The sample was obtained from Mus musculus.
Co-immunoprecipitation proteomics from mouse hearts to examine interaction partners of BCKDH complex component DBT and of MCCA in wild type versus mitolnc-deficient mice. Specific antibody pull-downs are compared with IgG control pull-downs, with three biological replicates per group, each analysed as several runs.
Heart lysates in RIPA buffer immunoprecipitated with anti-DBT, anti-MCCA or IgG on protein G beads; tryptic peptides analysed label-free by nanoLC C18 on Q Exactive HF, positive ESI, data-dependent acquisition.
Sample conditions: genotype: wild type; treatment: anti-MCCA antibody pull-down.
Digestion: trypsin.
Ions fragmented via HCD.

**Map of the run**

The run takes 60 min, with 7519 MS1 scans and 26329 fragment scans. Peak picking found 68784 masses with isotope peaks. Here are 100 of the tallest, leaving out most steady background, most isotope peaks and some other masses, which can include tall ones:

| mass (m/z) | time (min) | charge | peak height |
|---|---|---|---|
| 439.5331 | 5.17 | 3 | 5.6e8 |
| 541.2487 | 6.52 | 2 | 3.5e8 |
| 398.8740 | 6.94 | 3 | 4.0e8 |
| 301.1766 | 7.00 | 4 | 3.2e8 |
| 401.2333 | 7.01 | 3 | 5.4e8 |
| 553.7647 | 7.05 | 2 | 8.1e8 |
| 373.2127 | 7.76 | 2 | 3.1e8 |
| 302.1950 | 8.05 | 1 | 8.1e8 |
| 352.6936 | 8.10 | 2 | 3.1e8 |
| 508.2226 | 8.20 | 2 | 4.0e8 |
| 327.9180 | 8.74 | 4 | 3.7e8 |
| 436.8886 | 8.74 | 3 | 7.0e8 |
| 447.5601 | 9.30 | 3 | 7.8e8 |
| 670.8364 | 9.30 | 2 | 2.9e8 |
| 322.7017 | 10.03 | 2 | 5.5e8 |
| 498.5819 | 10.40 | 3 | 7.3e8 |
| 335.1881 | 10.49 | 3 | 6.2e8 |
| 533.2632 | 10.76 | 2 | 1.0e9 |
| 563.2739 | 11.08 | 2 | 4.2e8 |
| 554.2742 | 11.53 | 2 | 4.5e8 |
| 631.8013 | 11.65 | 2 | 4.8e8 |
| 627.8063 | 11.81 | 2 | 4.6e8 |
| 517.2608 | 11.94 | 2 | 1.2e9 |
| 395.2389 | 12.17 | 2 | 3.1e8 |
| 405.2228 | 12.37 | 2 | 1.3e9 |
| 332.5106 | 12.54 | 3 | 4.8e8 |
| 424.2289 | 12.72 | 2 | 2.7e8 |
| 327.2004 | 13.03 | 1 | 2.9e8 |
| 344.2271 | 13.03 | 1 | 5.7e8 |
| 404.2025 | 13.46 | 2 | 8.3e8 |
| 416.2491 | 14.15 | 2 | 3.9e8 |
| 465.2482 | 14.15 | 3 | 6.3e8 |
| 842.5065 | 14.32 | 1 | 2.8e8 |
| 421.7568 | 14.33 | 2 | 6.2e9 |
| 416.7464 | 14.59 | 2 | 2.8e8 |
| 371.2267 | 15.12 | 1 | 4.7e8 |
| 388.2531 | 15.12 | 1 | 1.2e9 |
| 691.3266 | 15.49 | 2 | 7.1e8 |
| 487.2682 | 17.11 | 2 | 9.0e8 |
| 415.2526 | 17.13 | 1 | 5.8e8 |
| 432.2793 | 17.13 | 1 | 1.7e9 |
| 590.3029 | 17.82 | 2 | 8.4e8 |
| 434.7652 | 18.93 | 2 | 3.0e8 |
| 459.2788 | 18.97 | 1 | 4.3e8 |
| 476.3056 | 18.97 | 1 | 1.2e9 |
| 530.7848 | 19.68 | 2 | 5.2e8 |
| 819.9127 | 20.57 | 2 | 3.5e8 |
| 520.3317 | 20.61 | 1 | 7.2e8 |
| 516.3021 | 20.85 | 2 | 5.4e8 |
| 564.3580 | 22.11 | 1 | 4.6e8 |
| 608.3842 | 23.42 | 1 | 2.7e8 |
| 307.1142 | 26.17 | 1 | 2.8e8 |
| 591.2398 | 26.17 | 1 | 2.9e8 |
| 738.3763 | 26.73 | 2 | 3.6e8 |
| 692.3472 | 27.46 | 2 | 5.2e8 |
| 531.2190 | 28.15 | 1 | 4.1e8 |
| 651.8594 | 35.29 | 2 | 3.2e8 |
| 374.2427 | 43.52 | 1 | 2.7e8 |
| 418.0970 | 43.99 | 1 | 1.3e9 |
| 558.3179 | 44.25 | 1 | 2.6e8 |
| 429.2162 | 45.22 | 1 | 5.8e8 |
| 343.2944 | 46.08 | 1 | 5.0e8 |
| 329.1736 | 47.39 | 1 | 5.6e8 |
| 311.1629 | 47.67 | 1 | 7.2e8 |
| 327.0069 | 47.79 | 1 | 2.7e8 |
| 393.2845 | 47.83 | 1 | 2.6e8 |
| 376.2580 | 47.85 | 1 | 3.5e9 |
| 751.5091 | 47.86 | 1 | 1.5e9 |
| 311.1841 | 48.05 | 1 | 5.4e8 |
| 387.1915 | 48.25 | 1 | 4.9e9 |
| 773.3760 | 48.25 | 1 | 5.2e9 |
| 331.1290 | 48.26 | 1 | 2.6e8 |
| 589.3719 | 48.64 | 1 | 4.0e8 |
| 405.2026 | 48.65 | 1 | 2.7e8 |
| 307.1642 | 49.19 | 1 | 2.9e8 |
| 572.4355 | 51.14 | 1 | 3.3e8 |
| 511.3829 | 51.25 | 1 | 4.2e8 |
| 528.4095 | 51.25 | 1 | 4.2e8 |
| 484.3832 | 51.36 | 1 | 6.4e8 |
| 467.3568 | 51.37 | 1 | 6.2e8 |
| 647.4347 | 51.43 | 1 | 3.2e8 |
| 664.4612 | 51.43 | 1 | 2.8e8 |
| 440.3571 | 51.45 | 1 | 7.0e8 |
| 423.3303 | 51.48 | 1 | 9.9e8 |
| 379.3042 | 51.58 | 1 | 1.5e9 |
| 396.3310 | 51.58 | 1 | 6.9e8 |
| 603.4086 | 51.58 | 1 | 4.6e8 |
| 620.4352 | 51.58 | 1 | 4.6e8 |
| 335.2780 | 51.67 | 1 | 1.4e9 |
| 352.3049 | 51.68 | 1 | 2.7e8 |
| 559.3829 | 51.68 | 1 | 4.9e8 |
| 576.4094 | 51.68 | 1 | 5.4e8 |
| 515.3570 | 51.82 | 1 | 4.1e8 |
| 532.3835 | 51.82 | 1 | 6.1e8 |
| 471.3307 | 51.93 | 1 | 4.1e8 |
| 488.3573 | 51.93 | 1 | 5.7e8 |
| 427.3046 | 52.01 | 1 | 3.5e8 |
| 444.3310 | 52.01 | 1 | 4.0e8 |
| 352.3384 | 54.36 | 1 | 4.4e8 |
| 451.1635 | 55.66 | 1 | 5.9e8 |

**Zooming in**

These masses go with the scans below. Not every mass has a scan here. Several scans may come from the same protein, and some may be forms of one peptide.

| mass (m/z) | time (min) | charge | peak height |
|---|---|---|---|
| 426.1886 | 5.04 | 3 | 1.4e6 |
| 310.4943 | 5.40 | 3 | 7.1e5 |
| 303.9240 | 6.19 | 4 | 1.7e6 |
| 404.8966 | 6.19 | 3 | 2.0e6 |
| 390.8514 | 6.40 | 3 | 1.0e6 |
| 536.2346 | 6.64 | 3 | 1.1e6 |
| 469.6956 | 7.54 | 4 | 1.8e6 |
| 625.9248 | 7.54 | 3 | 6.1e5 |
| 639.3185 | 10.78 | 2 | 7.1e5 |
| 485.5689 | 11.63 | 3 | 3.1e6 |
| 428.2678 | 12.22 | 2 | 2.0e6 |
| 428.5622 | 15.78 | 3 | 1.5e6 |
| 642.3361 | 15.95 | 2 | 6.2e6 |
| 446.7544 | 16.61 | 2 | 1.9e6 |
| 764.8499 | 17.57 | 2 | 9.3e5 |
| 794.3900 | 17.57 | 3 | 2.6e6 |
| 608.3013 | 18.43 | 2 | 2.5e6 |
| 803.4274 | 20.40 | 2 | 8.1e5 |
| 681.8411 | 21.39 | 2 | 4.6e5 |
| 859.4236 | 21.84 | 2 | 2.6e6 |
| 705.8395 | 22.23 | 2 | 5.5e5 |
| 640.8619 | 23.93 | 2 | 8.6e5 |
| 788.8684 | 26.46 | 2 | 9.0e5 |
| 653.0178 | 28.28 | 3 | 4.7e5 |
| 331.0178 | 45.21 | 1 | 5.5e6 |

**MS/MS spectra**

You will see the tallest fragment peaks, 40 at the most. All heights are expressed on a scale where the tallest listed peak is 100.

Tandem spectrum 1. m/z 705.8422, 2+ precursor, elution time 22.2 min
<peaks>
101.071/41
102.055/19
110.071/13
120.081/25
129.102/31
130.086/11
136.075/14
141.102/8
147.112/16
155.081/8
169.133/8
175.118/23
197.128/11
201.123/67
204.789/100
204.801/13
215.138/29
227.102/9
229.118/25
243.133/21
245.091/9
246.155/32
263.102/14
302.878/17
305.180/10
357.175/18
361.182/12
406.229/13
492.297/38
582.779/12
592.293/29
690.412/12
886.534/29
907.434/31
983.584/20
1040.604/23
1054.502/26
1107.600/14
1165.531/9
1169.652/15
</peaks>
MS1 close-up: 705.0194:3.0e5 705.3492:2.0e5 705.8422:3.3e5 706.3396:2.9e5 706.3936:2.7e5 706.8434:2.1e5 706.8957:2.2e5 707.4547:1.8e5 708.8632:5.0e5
Ions assigned: y1 = 147.112, y3 = 305.180, y4 = 406.229, y6 = 592.293, y9 = 907.434, y10 = 1054.502, b2 = 229.118, b3 = 357.175, y1-H2O = 129.102, y1-NH3 = 130.086, y11-NH3 = 1165.531, y11-H2O²⁺ = 582.779, a2 = 201.123, imm Q = 101.071, imm E = 102.055, imm F = 120.081
Leading candidate: DLQFSDIGETSAK, 99%
Protein: Tenascin XB (Tnxb, A0A5F8MPH8)

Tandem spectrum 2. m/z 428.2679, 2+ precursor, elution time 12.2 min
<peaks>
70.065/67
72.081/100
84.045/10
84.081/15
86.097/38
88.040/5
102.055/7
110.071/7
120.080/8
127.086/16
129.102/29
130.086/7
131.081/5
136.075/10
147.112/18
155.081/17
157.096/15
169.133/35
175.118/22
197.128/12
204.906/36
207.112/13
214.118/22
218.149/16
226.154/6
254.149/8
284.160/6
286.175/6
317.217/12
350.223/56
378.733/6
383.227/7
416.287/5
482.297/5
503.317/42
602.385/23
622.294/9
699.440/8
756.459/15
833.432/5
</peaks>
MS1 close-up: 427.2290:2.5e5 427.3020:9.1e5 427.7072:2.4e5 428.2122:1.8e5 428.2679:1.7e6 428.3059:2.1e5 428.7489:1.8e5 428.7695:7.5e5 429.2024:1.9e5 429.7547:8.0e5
Ions assigned: y1 = 147.112, y2 = 218.149, y3 = 317.217, y4 = 416.287, y5 = 503.317, y6 = 602.385, y7 = 699.440, y7²⁺ = 350.223, y8 = 756.459, y8²⁺ = 378.733, b2 = 157.096, b3 = 254.149, y1-NH3 = 130.086, a2 = 129.102, a3 = 226.154, int. GP-CO = 127.086, int. GP = 155.081, int. PV-CO = 169.133, int. PV = 197.128, int. PVS = 284.160, int. VSV = 286.175, int. PVSV = 383.227, int. PVSVV = 482.297, imm P = 70.065, imm V = 72.081, imm K-NH3 = 84.081
Leading candidate: VGPVSVVAK, 99%
Protein: Tenascin XB (Tnxb, A0A5F8MPH8)

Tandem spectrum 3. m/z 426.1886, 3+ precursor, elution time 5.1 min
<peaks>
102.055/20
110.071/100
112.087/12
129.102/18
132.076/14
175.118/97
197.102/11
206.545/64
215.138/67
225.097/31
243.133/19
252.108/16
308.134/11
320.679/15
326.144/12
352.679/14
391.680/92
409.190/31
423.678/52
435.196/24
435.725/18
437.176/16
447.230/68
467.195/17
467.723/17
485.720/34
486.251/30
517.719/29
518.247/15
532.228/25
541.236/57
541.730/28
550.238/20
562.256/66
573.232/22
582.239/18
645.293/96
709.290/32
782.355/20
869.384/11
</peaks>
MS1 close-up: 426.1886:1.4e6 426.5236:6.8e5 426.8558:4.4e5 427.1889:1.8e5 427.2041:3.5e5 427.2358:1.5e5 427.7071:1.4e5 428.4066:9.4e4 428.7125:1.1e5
Ions assigned: y1 = 175.118, y4 = 447.230, y5 = 562.256, y6 = 709.290, y7²⁺ = 423.678, y8²⁺ = 467.195, y9²⁺ = 517.719, y10²⁺ = 582.239, b2 = 243.133, y6-CH4SO = 645.293, y7-CH4SO = 782.355, y7-CH4SO²⁺ = 391.680, y8-CH4SO = 869.384, y8-CH4SO²⁺ = 435.196, y9-CH4SO²⁺ = 485.720, y10-CH4SO²⁺ = 550.238, y10-H2O²⁺ = 573.232, a2 = 215.138, int. SH-CO = 197.102, int. SH = 225.097, int. TSH-H2O = 308.134, int. TSH = 326.144, imm E = 102.055, imm H = 110.071, imm R-NH3 = 112.087
Leading candidate: IETSHM[Oxidation]DGTNR, 99%
Protein: Nidogen-1 (Nid1, P10493)

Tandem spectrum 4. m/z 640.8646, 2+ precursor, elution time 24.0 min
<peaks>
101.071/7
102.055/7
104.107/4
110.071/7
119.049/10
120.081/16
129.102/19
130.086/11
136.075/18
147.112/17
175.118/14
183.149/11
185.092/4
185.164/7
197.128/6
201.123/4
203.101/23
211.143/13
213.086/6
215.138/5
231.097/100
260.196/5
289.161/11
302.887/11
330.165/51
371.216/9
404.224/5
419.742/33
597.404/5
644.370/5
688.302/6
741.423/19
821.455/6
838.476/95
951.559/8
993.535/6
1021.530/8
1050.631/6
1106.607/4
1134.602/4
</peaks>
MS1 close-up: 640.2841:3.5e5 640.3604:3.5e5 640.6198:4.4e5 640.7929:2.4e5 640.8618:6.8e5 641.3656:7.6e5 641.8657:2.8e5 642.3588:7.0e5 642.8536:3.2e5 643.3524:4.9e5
Ions assigned: y1 = 175.118, y2 = 289.161, y5 = 644.370, y6 = 741.423, y6²⁺ = 371.216, y7 = 838.476, y7²⁺ = 419.742, y8 = 951.559, y9 = 1050.631, b2 = 231.097, b3 = 330.165, b10 = 1106.607, y7-NH3 = 821.455, b2-H2O = 213.086, a2 = 203.101, int. IP-CO = 183.149, int. IP = 211.143, imm E = 102.055
Leading candidate: TEVIPPLVE[Methyl]NR, 85%
Protein: Apolipoprotein B-100 (Apob, E9Q414)

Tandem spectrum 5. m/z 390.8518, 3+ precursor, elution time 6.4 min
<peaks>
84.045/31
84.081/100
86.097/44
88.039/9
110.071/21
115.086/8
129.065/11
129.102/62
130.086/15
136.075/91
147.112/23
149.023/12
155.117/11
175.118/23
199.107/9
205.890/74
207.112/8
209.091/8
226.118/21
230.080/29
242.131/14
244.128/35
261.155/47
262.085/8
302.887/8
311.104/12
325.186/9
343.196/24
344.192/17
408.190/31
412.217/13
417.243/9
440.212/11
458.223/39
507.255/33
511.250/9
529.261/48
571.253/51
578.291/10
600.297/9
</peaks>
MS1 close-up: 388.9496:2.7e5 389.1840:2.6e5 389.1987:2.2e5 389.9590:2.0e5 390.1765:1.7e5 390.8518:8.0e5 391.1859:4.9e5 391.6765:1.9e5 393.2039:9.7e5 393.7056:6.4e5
Ions assigned: y1 = 147.112, y2 = 261.155, y3 = 408.190, y4 = 571.253, b2 = 244.128, b3 = 343.196, b4 = 458.223, b5 = 529.261, b6 = 600.297, y1-H2O = 129.102, y1-NH3 = 130.086, y3-CH4SO = 344.192, y4-CH4SO = 507.255, y5-CH4SO = 578.291, b2-H2O = 226.118, b3-H2O = 325.186, b4-H2O = 440.212, b5-H2O = 511.250, int. M[Oxidation]N = 262.085, int. YM[Oxidation] = 311.104, imm K-NH3 = 84.081, imm D = 88.039, imm Y = 136.075
Leading candidate: KDVDAAYM[Oxidation]NK, 99%
Protein: Keratin, type II cytoskeletal 5 (KRT5, P13647, Homo sapiens) (or a close relative), a common contaminant

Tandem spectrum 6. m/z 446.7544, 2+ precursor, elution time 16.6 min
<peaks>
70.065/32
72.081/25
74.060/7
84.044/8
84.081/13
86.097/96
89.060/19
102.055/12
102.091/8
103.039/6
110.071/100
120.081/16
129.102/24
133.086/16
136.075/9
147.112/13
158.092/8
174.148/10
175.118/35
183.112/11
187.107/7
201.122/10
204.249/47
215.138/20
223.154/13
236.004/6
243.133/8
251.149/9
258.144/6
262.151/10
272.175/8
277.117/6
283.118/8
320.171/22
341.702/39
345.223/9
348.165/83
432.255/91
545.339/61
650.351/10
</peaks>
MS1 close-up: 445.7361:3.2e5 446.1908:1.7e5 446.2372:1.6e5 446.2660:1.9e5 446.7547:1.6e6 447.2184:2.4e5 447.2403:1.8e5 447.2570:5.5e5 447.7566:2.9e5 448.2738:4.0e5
Ions assigned: y1 = 175.118, y3 = 345.223, y4 = 432.255, y5 = 545.339, y6²⁺ = 341.702, b3 = 348.165, y1-NH3 = 158.092, a1 = 84.044, a2 = 183.112, a3 = 320.171, int. IS = 201.122, int. HI-CO = 223.154, int. HI = 251.149, int. ISG = 258.144, imm V = 72.081, imm L/I = 86.097, imm H = 110.071
Leading candidate: [Gln->pyro-Glu]-QVHISGIR, 99%
Protein: Myomesin-1 (Myom1, Q62234)

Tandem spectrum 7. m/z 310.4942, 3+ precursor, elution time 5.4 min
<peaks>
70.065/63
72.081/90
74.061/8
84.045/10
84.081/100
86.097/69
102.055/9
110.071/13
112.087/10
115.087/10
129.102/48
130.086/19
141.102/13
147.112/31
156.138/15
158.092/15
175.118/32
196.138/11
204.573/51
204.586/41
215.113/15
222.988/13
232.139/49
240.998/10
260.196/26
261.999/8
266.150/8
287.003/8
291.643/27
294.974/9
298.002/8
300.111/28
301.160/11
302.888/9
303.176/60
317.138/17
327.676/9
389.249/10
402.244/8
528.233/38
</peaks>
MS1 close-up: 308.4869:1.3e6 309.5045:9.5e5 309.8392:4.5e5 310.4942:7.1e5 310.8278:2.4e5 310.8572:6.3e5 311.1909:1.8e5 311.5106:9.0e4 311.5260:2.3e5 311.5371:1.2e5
Ions assigned: y1 = 175.118, y2 = 232.139, y3 = 303.176, y4 = 402.244, b2 = 317.138, b4 = 528.233, y1-NH3 = 158.092, y2-NH3 = 215.113, b2-NH3 = 300.111, imm P = 70.065, imm V = 72.081, imm R-NH3 = 112.087
Leading candidate: C[Carbamidomethyl]RPNVAGR, 99%
Protein: Laminin subunit alpha-5 (Lama5, Q61001)

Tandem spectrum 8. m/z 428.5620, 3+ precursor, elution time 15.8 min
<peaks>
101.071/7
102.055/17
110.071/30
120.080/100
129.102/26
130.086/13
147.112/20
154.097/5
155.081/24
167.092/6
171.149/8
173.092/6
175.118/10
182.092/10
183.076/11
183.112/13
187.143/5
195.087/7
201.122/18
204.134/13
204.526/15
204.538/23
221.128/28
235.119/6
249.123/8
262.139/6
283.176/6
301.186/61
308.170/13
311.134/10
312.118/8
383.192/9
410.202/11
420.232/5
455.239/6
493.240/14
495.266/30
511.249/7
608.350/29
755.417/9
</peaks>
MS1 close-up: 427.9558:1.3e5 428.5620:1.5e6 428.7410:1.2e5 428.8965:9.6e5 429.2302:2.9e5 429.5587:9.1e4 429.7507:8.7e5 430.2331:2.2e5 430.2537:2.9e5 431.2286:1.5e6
Ions assigned: y1 = 147.112, y2 = 204.134, y3 = 301.186, y5 = 495.266, y6 = 608.350, y7 = 755.417, y1-H2O = 129.102, y1-NH3 = 130.086, y3-H2O = 283.176, y4-H2O = 420.232, b2-H2O = 182.092, b2-NH3 = 183.076, b3-H2O = 311.134, b3-NH3 = 312.118, b4-H2O = 410.202, b5-H2O = 511.249, a1 = 101.071, int. PG = 155.081, int. GH-CO = 167.092, int. VT-H2O = 183.112, int. GH = 195.087, int. VT = 201.122, int. TF-CO = 221.128, int. HP = 235.119, int. TF = 249.123, int. LGH = 308.170, int. FLGH = 455.239, imm E = 102.055, imm H = 110.071, imm F = 120.080
Leading candidate: QAEVTFLGHPGK, 99%
Protein: Nidogen-1 (Nid1, P10493)

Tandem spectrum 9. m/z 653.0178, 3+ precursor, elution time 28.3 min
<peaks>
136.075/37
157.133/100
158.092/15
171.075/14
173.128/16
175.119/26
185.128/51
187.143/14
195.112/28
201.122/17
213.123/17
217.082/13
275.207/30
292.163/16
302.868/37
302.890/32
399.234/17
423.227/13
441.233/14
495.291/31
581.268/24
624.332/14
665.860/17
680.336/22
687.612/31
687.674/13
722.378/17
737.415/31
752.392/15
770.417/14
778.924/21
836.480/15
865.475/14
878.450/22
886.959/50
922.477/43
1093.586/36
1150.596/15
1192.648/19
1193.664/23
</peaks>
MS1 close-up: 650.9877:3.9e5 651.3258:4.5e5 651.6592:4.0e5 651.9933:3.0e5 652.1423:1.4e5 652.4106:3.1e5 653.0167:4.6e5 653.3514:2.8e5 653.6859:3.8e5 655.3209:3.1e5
Ions assigned: y2 = 275.207, y4 = 495.291, y5 = 624.332, y6 = 737.415, y7 = 836.480, y9 = 1093.586, y10 = 1192.648, y12²⁺ = 722.378, y13²⁺ = 778.924, y15²⁺ = 886.959, y16²⁺ = 922.477, b2 = 185.128, y13-NH3²⁺ = 770.417, y15-NH3²⁺ = 878.450, a2 = 157.133, int. SE = 217.082, int. YK = 292.163, imm Y = 136.075
Leading candidate: LASELNHVQEVLEGYKK, 99%

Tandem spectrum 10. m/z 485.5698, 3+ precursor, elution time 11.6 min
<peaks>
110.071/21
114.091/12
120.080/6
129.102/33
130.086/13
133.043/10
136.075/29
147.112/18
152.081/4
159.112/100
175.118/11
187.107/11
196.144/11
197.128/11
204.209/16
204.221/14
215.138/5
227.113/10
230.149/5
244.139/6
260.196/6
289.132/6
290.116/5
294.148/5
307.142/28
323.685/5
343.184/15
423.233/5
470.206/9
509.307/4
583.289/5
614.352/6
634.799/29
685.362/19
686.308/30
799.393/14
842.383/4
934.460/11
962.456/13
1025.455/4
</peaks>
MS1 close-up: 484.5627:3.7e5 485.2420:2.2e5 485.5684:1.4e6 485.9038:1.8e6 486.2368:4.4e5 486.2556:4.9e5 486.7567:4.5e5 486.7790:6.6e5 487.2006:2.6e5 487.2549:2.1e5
Ions assigned: y1 = 147.112, y2 = 307.142, y3 = 470.206, y4 = 583.289, y8 = 1025.455, y10²⁺ = 634.799, b2 = 187.107, y1-H2O = 129.102, y1-NH3 = 130.086, y2-H2O = 289.132, y2-NH3 = 290.116, a2 = 159.112, int. SR = 244.139, imm C(cam) = 133.043, imm Y = 136.075
Leading candidate: SVSRPTEDLYC[Carbamidomethyl]K, 99%
Protein: Laminin subunit alpha-5 (Lama5, Q61001)

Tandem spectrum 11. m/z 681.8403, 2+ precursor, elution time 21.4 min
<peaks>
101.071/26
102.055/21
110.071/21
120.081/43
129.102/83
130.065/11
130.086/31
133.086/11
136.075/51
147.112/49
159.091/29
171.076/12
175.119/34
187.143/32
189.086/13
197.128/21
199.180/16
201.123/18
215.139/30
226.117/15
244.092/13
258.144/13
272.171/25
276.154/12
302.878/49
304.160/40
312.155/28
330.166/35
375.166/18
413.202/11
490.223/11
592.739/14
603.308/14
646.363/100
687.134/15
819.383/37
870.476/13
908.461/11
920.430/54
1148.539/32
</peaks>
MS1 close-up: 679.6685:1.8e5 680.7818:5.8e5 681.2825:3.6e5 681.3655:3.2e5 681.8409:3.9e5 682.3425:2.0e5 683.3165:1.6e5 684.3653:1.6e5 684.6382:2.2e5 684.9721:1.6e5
Ions assigned: y1 = 175.119, y2 = 304.160, y4 = 490.223, y5 = 603.308, y7 = 819.383, y8 = 920.430, y10 = 1148.539, b2 = 215.139, b3 = 330.166, b2-H2O = 197.128, b3-H2O = 312.155, a2 = 187.143, imm E = 102.055
Leading candidate: ITDLTSELADER, 99%
Protein: Myosin XVIIIb (Myo18b, E9PV66)

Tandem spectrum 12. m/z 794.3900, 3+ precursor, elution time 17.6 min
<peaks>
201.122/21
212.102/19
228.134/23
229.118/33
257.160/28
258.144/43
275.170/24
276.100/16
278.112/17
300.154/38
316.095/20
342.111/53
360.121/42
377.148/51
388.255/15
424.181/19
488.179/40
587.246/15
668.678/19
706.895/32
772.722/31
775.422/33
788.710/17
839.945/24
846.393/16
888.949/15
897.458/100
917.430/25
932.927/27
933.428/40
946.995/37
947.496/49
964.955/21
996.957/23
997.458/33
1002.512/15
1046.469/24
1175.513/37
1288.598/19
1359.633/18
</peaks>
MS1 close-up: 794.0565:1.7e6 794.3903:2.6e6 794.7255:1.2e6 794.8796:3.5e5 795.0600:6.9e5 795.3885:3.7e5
Ions assigned: y2 = 275.170, y3 = 388.255, b17²⁺ = 996.957, y2-H2O = 257.160, y2-NH3 = 258.144, b17²⁺ isotope = 997.458
Leading candidate: SERSSYEVEELPVTEQELQK as its M+1 isotope, 35%
Protein: Vacuolar protein sorting 13D (Vps13d, B1ART2), if the peptide is right

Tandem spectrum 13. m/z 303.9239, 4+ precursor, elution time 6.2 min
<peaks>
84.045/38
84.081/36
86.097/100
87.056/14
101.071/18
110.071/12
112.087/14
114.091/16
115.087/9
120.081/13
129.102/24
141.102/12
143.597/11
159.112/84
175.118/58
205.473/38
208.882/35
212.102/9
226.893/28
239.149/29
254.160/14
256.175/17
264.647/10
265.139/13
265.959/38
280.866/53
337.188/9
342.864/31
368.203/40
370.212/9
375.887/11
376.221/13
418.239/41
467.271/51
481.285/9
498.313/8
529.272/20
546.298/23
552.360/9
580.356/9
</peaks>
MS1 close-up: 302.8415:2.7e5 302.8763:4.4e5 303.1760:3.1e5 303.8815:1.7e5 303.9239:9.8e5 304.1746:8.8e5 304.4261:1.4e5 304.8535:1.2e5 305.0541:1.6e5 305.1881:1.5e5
Ions assigned: y1 = 175.118, y3 = 418.239, y4 = 546.298, y8³⁺ = 342.864, y9³⁺ = 375.887, y2-NH3²⁺ = 143.597, y4-NH3 = 529.272, y4-H2O²⁺ = 264.647, y4-NH3²⁺ = 265.139, a2 = 159.112, int. RPN = 368.203, int. VRPN = 467.271, int. RPNL = 481.285, imm Q-NH3 = 84.045, imm K-NH3 = 84.081, imm L/I = 86.097, imm N = 87.056, imm Q = 101.071, imm R-NH3 = 112.087, y9³⁺ isotope = 376.221
Leading candidate: SVRPNLQDKR, 99%
Protein: Sorbin and SH3 domain-containing protein 2 (Sorbs2, Q3UTJ2)

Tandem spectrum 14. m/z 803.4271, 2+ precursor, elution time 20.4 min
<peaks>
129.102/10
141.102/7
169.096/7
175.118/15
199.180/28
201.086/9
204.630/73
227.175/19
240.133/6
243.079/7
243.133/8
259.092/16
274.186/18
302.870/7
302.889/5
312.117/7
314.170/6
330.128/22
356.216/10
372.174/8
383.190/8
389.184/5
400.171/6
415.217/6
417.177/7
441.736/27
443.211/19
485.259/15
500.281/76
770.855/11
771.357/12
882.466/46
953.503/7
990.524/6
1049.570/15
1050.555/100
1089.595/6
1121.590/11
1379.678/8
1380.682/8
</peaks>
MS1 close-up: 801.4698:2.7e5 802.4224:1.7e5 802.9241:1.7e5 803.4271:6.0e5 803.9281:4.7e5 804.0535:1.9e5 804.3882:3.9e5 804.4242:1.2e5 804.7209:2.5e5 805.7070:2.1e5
Ions assigned: y1 = 175.118, y2 = 274.186, y4 = 500.281, y8 = 882.466, y8²⁺ = 441.736, y9 = 953.503, y10 = 1050.555, y11 = 1121.590, y13 = 1379.678, b2 = 227.175, b3 = 356.216, b4 = 485.259, a2 = 199.180, int. AP-CO = 141.102, int. AP = 169.096, int. EA = 201.086, int. APA = 240.133, int. IE = 243.133, int. EE = 259.092, int. EEA-H2O = 312.117, int. EEA = 330.128, int. IEE = 372.174, int. PGIN[Deamidated] = 383.190, int. IEEA = 443.211, y13 isotope = 1380.682
Leading candidate: IIEEAPAPGIN[Deamidated]PEVR, 95%
Protein: Methylcrotonoyl-CoA carboxylase subunit alpha, mitochondrial (Mccc1, Q99MR8)

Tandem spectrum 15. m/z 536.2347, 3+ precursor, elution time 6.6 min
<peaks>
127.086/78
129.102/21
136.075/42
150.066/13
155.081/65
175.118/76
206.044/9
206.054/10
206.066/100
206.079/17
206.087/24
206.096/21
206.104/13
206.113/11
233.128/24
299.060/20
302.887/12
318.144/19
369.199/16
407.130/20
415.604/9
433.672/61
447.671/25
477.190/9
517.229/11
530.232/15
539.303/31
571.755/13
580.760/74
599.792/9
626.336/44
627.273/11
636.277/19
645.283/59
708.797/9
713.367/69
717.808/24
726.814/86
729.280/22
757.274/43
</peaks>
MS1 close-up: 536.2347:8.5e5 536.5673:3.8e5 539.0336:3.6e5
Ions assigned: y1 = 175.118, y3 = 369.199, y5 = 539.303, y6 = 626.336, y7 = 713.367, y13²⁺ = 645.283, y14²⁺ = 726.814, y15³⁺ = 517.229, b2 = 155.081, b3 = 318.144, b8 = 757.274, b9²⁺ = 447.671, y13-H2O²⁺ = 636.277, y14-H2O²⁺ = 717.808, a2 = 127.086, a8 = 729.280, p-H2O³⁺ = 530.232, imm Y = 136.075
Leading candidate: GPYESGSGHSSGLGHR and a sodium ion in place of a proton (+21.982 Da), position not fixed by the fragments, 90%
Protein: Hornerin (HRNR, Q86YZ3, Homo sapiens), a common contaminant

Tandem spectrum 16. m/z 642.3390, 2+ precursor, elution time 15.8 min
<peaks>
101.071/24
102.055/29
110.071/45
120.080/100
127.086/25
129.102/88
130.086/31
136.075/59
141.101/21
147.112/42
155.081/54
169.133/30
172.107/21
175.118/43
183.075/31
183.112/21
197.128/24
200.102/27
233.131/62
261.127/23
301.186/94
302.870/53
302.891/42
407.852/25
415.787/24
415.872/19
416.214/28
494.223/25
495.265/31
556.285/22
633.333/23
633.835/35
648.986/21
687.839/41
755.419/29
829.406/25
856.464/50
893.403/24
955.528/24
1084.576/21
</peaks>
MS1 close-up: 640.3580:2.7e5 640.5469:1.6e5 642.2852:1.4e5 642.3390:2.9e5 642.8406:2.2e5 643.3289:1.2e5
The same neutral mass as scan 8, in a different charge state and at about the same time. The peaks in common include that scan's y1, y3, y5 and y7.
Ions assigned: y1 = 147.112, y3 = 301.186, y5 = 495.265, y7 = 755.419, y8 = 856.464, y9 = 955.528, y10 = 1084.576, b2 = 200.102, y1-H2O = 129.102, y1-NH3 = 130.086, b2-NH3 = 183.075, b8-NH3 = 829.406, a1 = 101.071, a2 = 172.107, p-H2O²⁺ = 633.333, int. PG-CO = 127.086, int. PG = 155.081, imm E = 102.055, imm H = 110.071, imm F = 120.080, p-H2O²⁺ isotope = 633.835
Leading candidate: QAEVTFLGHPGK, 99%
Protein: Nidogen-1 (Nid1, P10493)

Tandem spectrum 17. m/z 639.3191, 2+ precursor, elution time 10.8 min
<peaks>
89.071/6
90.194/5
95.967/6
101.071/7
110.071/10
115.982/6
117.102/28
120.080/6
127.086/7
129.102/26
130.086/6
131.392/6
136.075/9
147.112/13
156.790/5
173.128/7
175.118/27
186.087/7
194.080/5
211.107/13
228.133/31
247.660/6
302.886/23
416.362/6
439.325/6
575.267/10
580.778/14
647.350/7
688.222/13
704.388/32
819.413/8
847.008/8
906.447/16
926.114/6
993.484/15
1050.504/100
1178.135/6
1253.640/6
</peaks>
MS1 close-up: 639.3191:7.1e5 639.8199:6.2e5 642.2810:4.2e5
Ions assigned: y1 = 175.118, y6 = 704.388, y7 = 819.413, y8 = 906.447, y9 = 993.484, y10 = 1050.504, b2 = 228.133, y11-H2O²⁺ = 580.778, b2-NH3 = 211.107, int. QG = 186.087, imm Q = 101.071
Leading candidate: VQGSSDSTVLER, 99%
Protein: Myosin XVIIIb (Myo18b, E9PV66)

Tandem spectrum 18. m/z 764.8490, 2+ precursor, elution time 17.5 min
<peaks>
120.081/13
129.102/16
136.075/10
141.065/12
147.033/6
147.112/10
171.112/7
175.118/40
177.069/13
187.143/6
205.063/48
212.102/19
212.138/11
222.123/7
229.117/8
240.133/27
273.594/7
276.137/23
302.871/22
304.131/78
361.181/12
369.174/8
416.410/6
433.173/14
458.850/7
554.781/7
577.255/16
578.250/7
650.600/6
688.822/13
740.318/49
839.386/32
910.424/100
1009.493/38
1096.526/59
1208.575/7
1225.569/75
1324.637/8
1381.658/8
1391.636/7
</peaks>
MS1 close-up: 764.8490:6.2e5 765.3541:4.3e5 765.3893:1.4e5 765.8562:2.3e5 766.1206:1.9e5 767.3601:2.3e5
Ions assigned: y1 = 175.118, y3 = 361.181, y5 = 577.255, y6 = 740.318, y7 = 839.386, y8 = 910.424, y9 = 1009.493, y10 = 1096.526, y11 = 1225.569, y12 = 1324.637, y13 = 1381.658, b2 = 205.063, b3 = 304.131, b4 = 433.173, b2-CH4SO = 141.065, b3-CH4SO = 240.133, b4-CH4SO = 369.174, a2 = 177.069, a3 = 276.137, int. VA = 171.112, int. VQ[Deamidated] = 229.117, imm Y = 136.075
Leading candidate: M[Oxidation]GVQ[Deamidated]SVAVYSEADR, 99%
Protein: Methylcrotonoyl-CoA carboxylase subunit alpha, mitochondrial (Mccc1, Q99MR8)

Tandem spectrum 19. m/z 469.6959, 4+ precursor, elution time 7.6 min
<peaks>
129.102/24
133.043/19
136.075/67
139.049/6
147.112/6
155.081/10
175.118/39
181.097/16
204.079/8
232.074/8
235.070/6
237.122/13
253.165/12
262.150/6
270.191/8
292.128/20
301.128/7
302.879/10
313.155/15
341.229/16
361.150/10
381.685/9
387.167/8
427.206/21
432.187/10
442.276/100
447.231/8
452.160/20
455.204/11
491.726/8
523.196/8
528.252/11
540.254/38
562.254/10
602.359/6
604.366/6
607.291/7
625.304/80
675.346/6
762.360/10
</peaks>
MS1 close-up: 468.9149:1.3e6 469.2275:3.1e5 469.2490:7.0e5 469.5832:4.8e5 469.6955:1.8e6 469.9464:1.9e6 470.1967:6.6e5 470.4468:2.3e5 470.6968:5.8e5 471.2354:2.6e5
Ions assigned: y1 = 175.118, y3 = 427.206, y4 = 528.252, y5 = 625.304, y5²⁺ = 313.155, y6 = 762.360, y6²⁺ = 381.685, y8²⁺ = 491.726, y9²⁺ = 540.254, b2 = 292.128, b3 = 452.160, b4 = 523.196, y5-H2O = 607.291, int. PG = 155.081, int. C[Carbamidomethyl]A-CO = 204.079, int. C[Carbamidomethyl]A = 232.074, int. YH = 301.128, int. NPGY = 432.187, int. PGYH = 455.204, imm C(cam) = 133.043, imm Y = 136.075
Leading candidate: YQC[Carbamidomethyl]AC[Carbamidomethyl]NPGYHPTHDR, 99%
Protein: Fibrillin-1 (Fbn1, Q61554)

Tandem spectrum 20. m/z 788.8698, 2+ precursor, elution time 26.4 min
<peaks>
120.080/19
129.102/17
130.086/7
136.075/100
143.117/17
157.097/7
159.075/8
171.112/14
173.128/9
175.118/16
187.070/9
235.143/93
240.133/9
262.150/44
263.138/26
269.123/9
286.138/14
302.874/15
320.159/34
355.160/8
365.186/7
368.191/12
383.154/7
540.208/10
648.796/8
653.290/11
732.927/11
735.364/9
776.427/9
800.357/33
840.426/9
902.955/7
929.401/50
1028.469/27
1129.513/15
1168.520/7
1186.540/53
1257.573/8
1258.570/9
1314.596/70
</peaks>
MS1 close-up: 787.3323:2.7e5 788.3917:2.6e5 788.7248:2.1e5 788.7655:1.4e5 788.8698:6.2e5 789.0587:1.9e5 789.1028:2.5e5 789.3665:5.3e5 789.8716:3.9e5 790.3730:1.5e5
Ions assigned: y1 = 175.118, y2 = 262.150, y4 = 540.208, y5 = 653.290, y6 = 800.357, y7 = 929.401, y8 = 1028.469, y9 = 1129.513, y10 = 1186.540, y11 = 1257.573, y12 = 1314.596, b2 = 263.138, b3 = 320.159, y10-H2O = 1168.520, y12-H2O²⁺ = 648.796, a2 = 235.143, int. VG-CO = 129.102, int. VG = 157.097, int. GT = 159.075, imm F = 120.080, imm Y = 136.075, y11 isotope = 1258.570
Leading candidate: YVGAGTVEFIM[Dioxidation]DSR, 90%
Protein: Methylcrotonoyl-CoA carboxylase subunit alpha, mitochondrial (Mccc1, Q99MR8)

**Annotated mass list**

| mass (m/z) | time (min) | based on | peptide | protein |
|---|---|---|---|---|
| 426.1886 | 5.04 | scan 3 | IETSHM[Oxidation]DGTNR | Nid1 |
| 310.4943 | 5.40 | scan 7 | C[Carbamidomethyl]RPNVAGR | Lama5 |
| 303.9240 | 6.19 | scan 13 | SVRPNLQDKR | Sorbs2 |
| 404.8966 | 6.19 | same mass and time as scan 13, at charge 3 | SVRPNLQDKR | Sorbs2 |
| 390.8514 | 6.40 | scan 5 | KDVDAAYM[Oxidation]NK | KRT5 of Homo sapiens (or a close relative), a contaminant |
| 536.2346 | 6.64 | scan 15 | GPYESGSGHSSGLGHR, carrying a sodium ion in place of a proton (+21.982 Da) at an undetermined site | HRNR of Homo sapiens, a contaminant |
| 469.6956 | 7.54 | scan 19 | YQC[Carbamidomethyl]AC[Carbamidomethyl]NPGYHPTHDR | Fbn1 |
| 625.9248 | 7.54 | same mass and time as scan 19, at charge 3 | YQC[Carbamidomethyl]AC[Carbamidomethyl]NPGYHPTHDR | Fbn1 |
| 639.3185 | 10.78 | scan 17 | VQGSSDSTVLER | Myo18b |
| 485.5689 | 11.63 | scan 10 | SVSRPTEDLYC[Carbamidomethyl]K | Lama5 |
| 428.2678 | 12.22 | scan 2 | VGPVSVVAK | Tnxb |
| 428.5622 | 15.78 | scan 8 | QAEVTFLGHPGK | Nid1 |
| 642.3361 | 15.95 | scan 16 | QAEVTFLGHPGK | Nid1 |
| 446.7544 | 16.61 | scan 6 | [Gln->pyro-Glu]-QVHISGIR | Myom1 |
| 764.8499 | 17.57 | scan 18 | M[Oxidation]GVQ[Deamidated]SVAVYSEADR | Mccc1 |
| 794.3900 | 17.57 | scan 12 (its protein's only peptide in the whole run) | SERSSYEVEELPVTEQELQK as its M+1 isotope (only a guess) | Vps13d, if the peptide is right (rests on one peptide) |
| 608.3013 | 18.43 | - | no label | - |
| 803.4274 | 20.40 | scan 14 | IIEEAPAPGIN[Deamidated]PEVR | Mccc1 |
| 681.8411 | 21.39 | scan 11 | ITDLTSELADER | Myo18b |
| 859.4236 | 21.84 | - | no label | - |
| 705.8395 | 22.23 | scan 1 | DLQFSDIGETSAK | Tnxb |
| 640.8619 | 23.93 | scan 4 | TEVIPPLVE[Methyl]NR | Apob |
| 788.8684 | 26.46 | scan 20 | YVGAGTVEFIM[Dioxidation]DSR | Mccc1 |
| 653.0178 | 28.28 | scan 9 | LASELNHVQEVLEGYKK | - |
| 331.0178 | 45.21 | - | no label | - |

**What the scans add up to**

- Scans 1 and 2: 2 peptides of Tenascin XB (Tnxb, A0A5F8MPH8). These scans cover residues 1561-1569 and 3873-3885 of its 4356 residues.
- Scans 3, 8 and 16: 2 peptides of Nidogen-1 (Nid1, P10493). These scans cover residues 517-528 and 1088-1098 of its 1245 residues.
- Scans 7 and 10: 2 peptides of Laminin subunit alpha-5 (Lama5, Q61001). These scans cover residues 77-88 and 1557-1564 of its 3718 residues.
- Scans 11 and 17: 2 peptides of Myosin XVIIIb (Myo18b, E9PV66). These scans cover residues 1085-1096 and 1479-1490 of its 2605 residues.
- Scans 14, 18 and 20: 3 peptides of Methylcrotonoyl-CoA carboxylase subunit alpha, mitochondrial (Mccc1, Q99MR8). These scans cover residues 67-80, 281-295 and 311-324 of its 717 residues.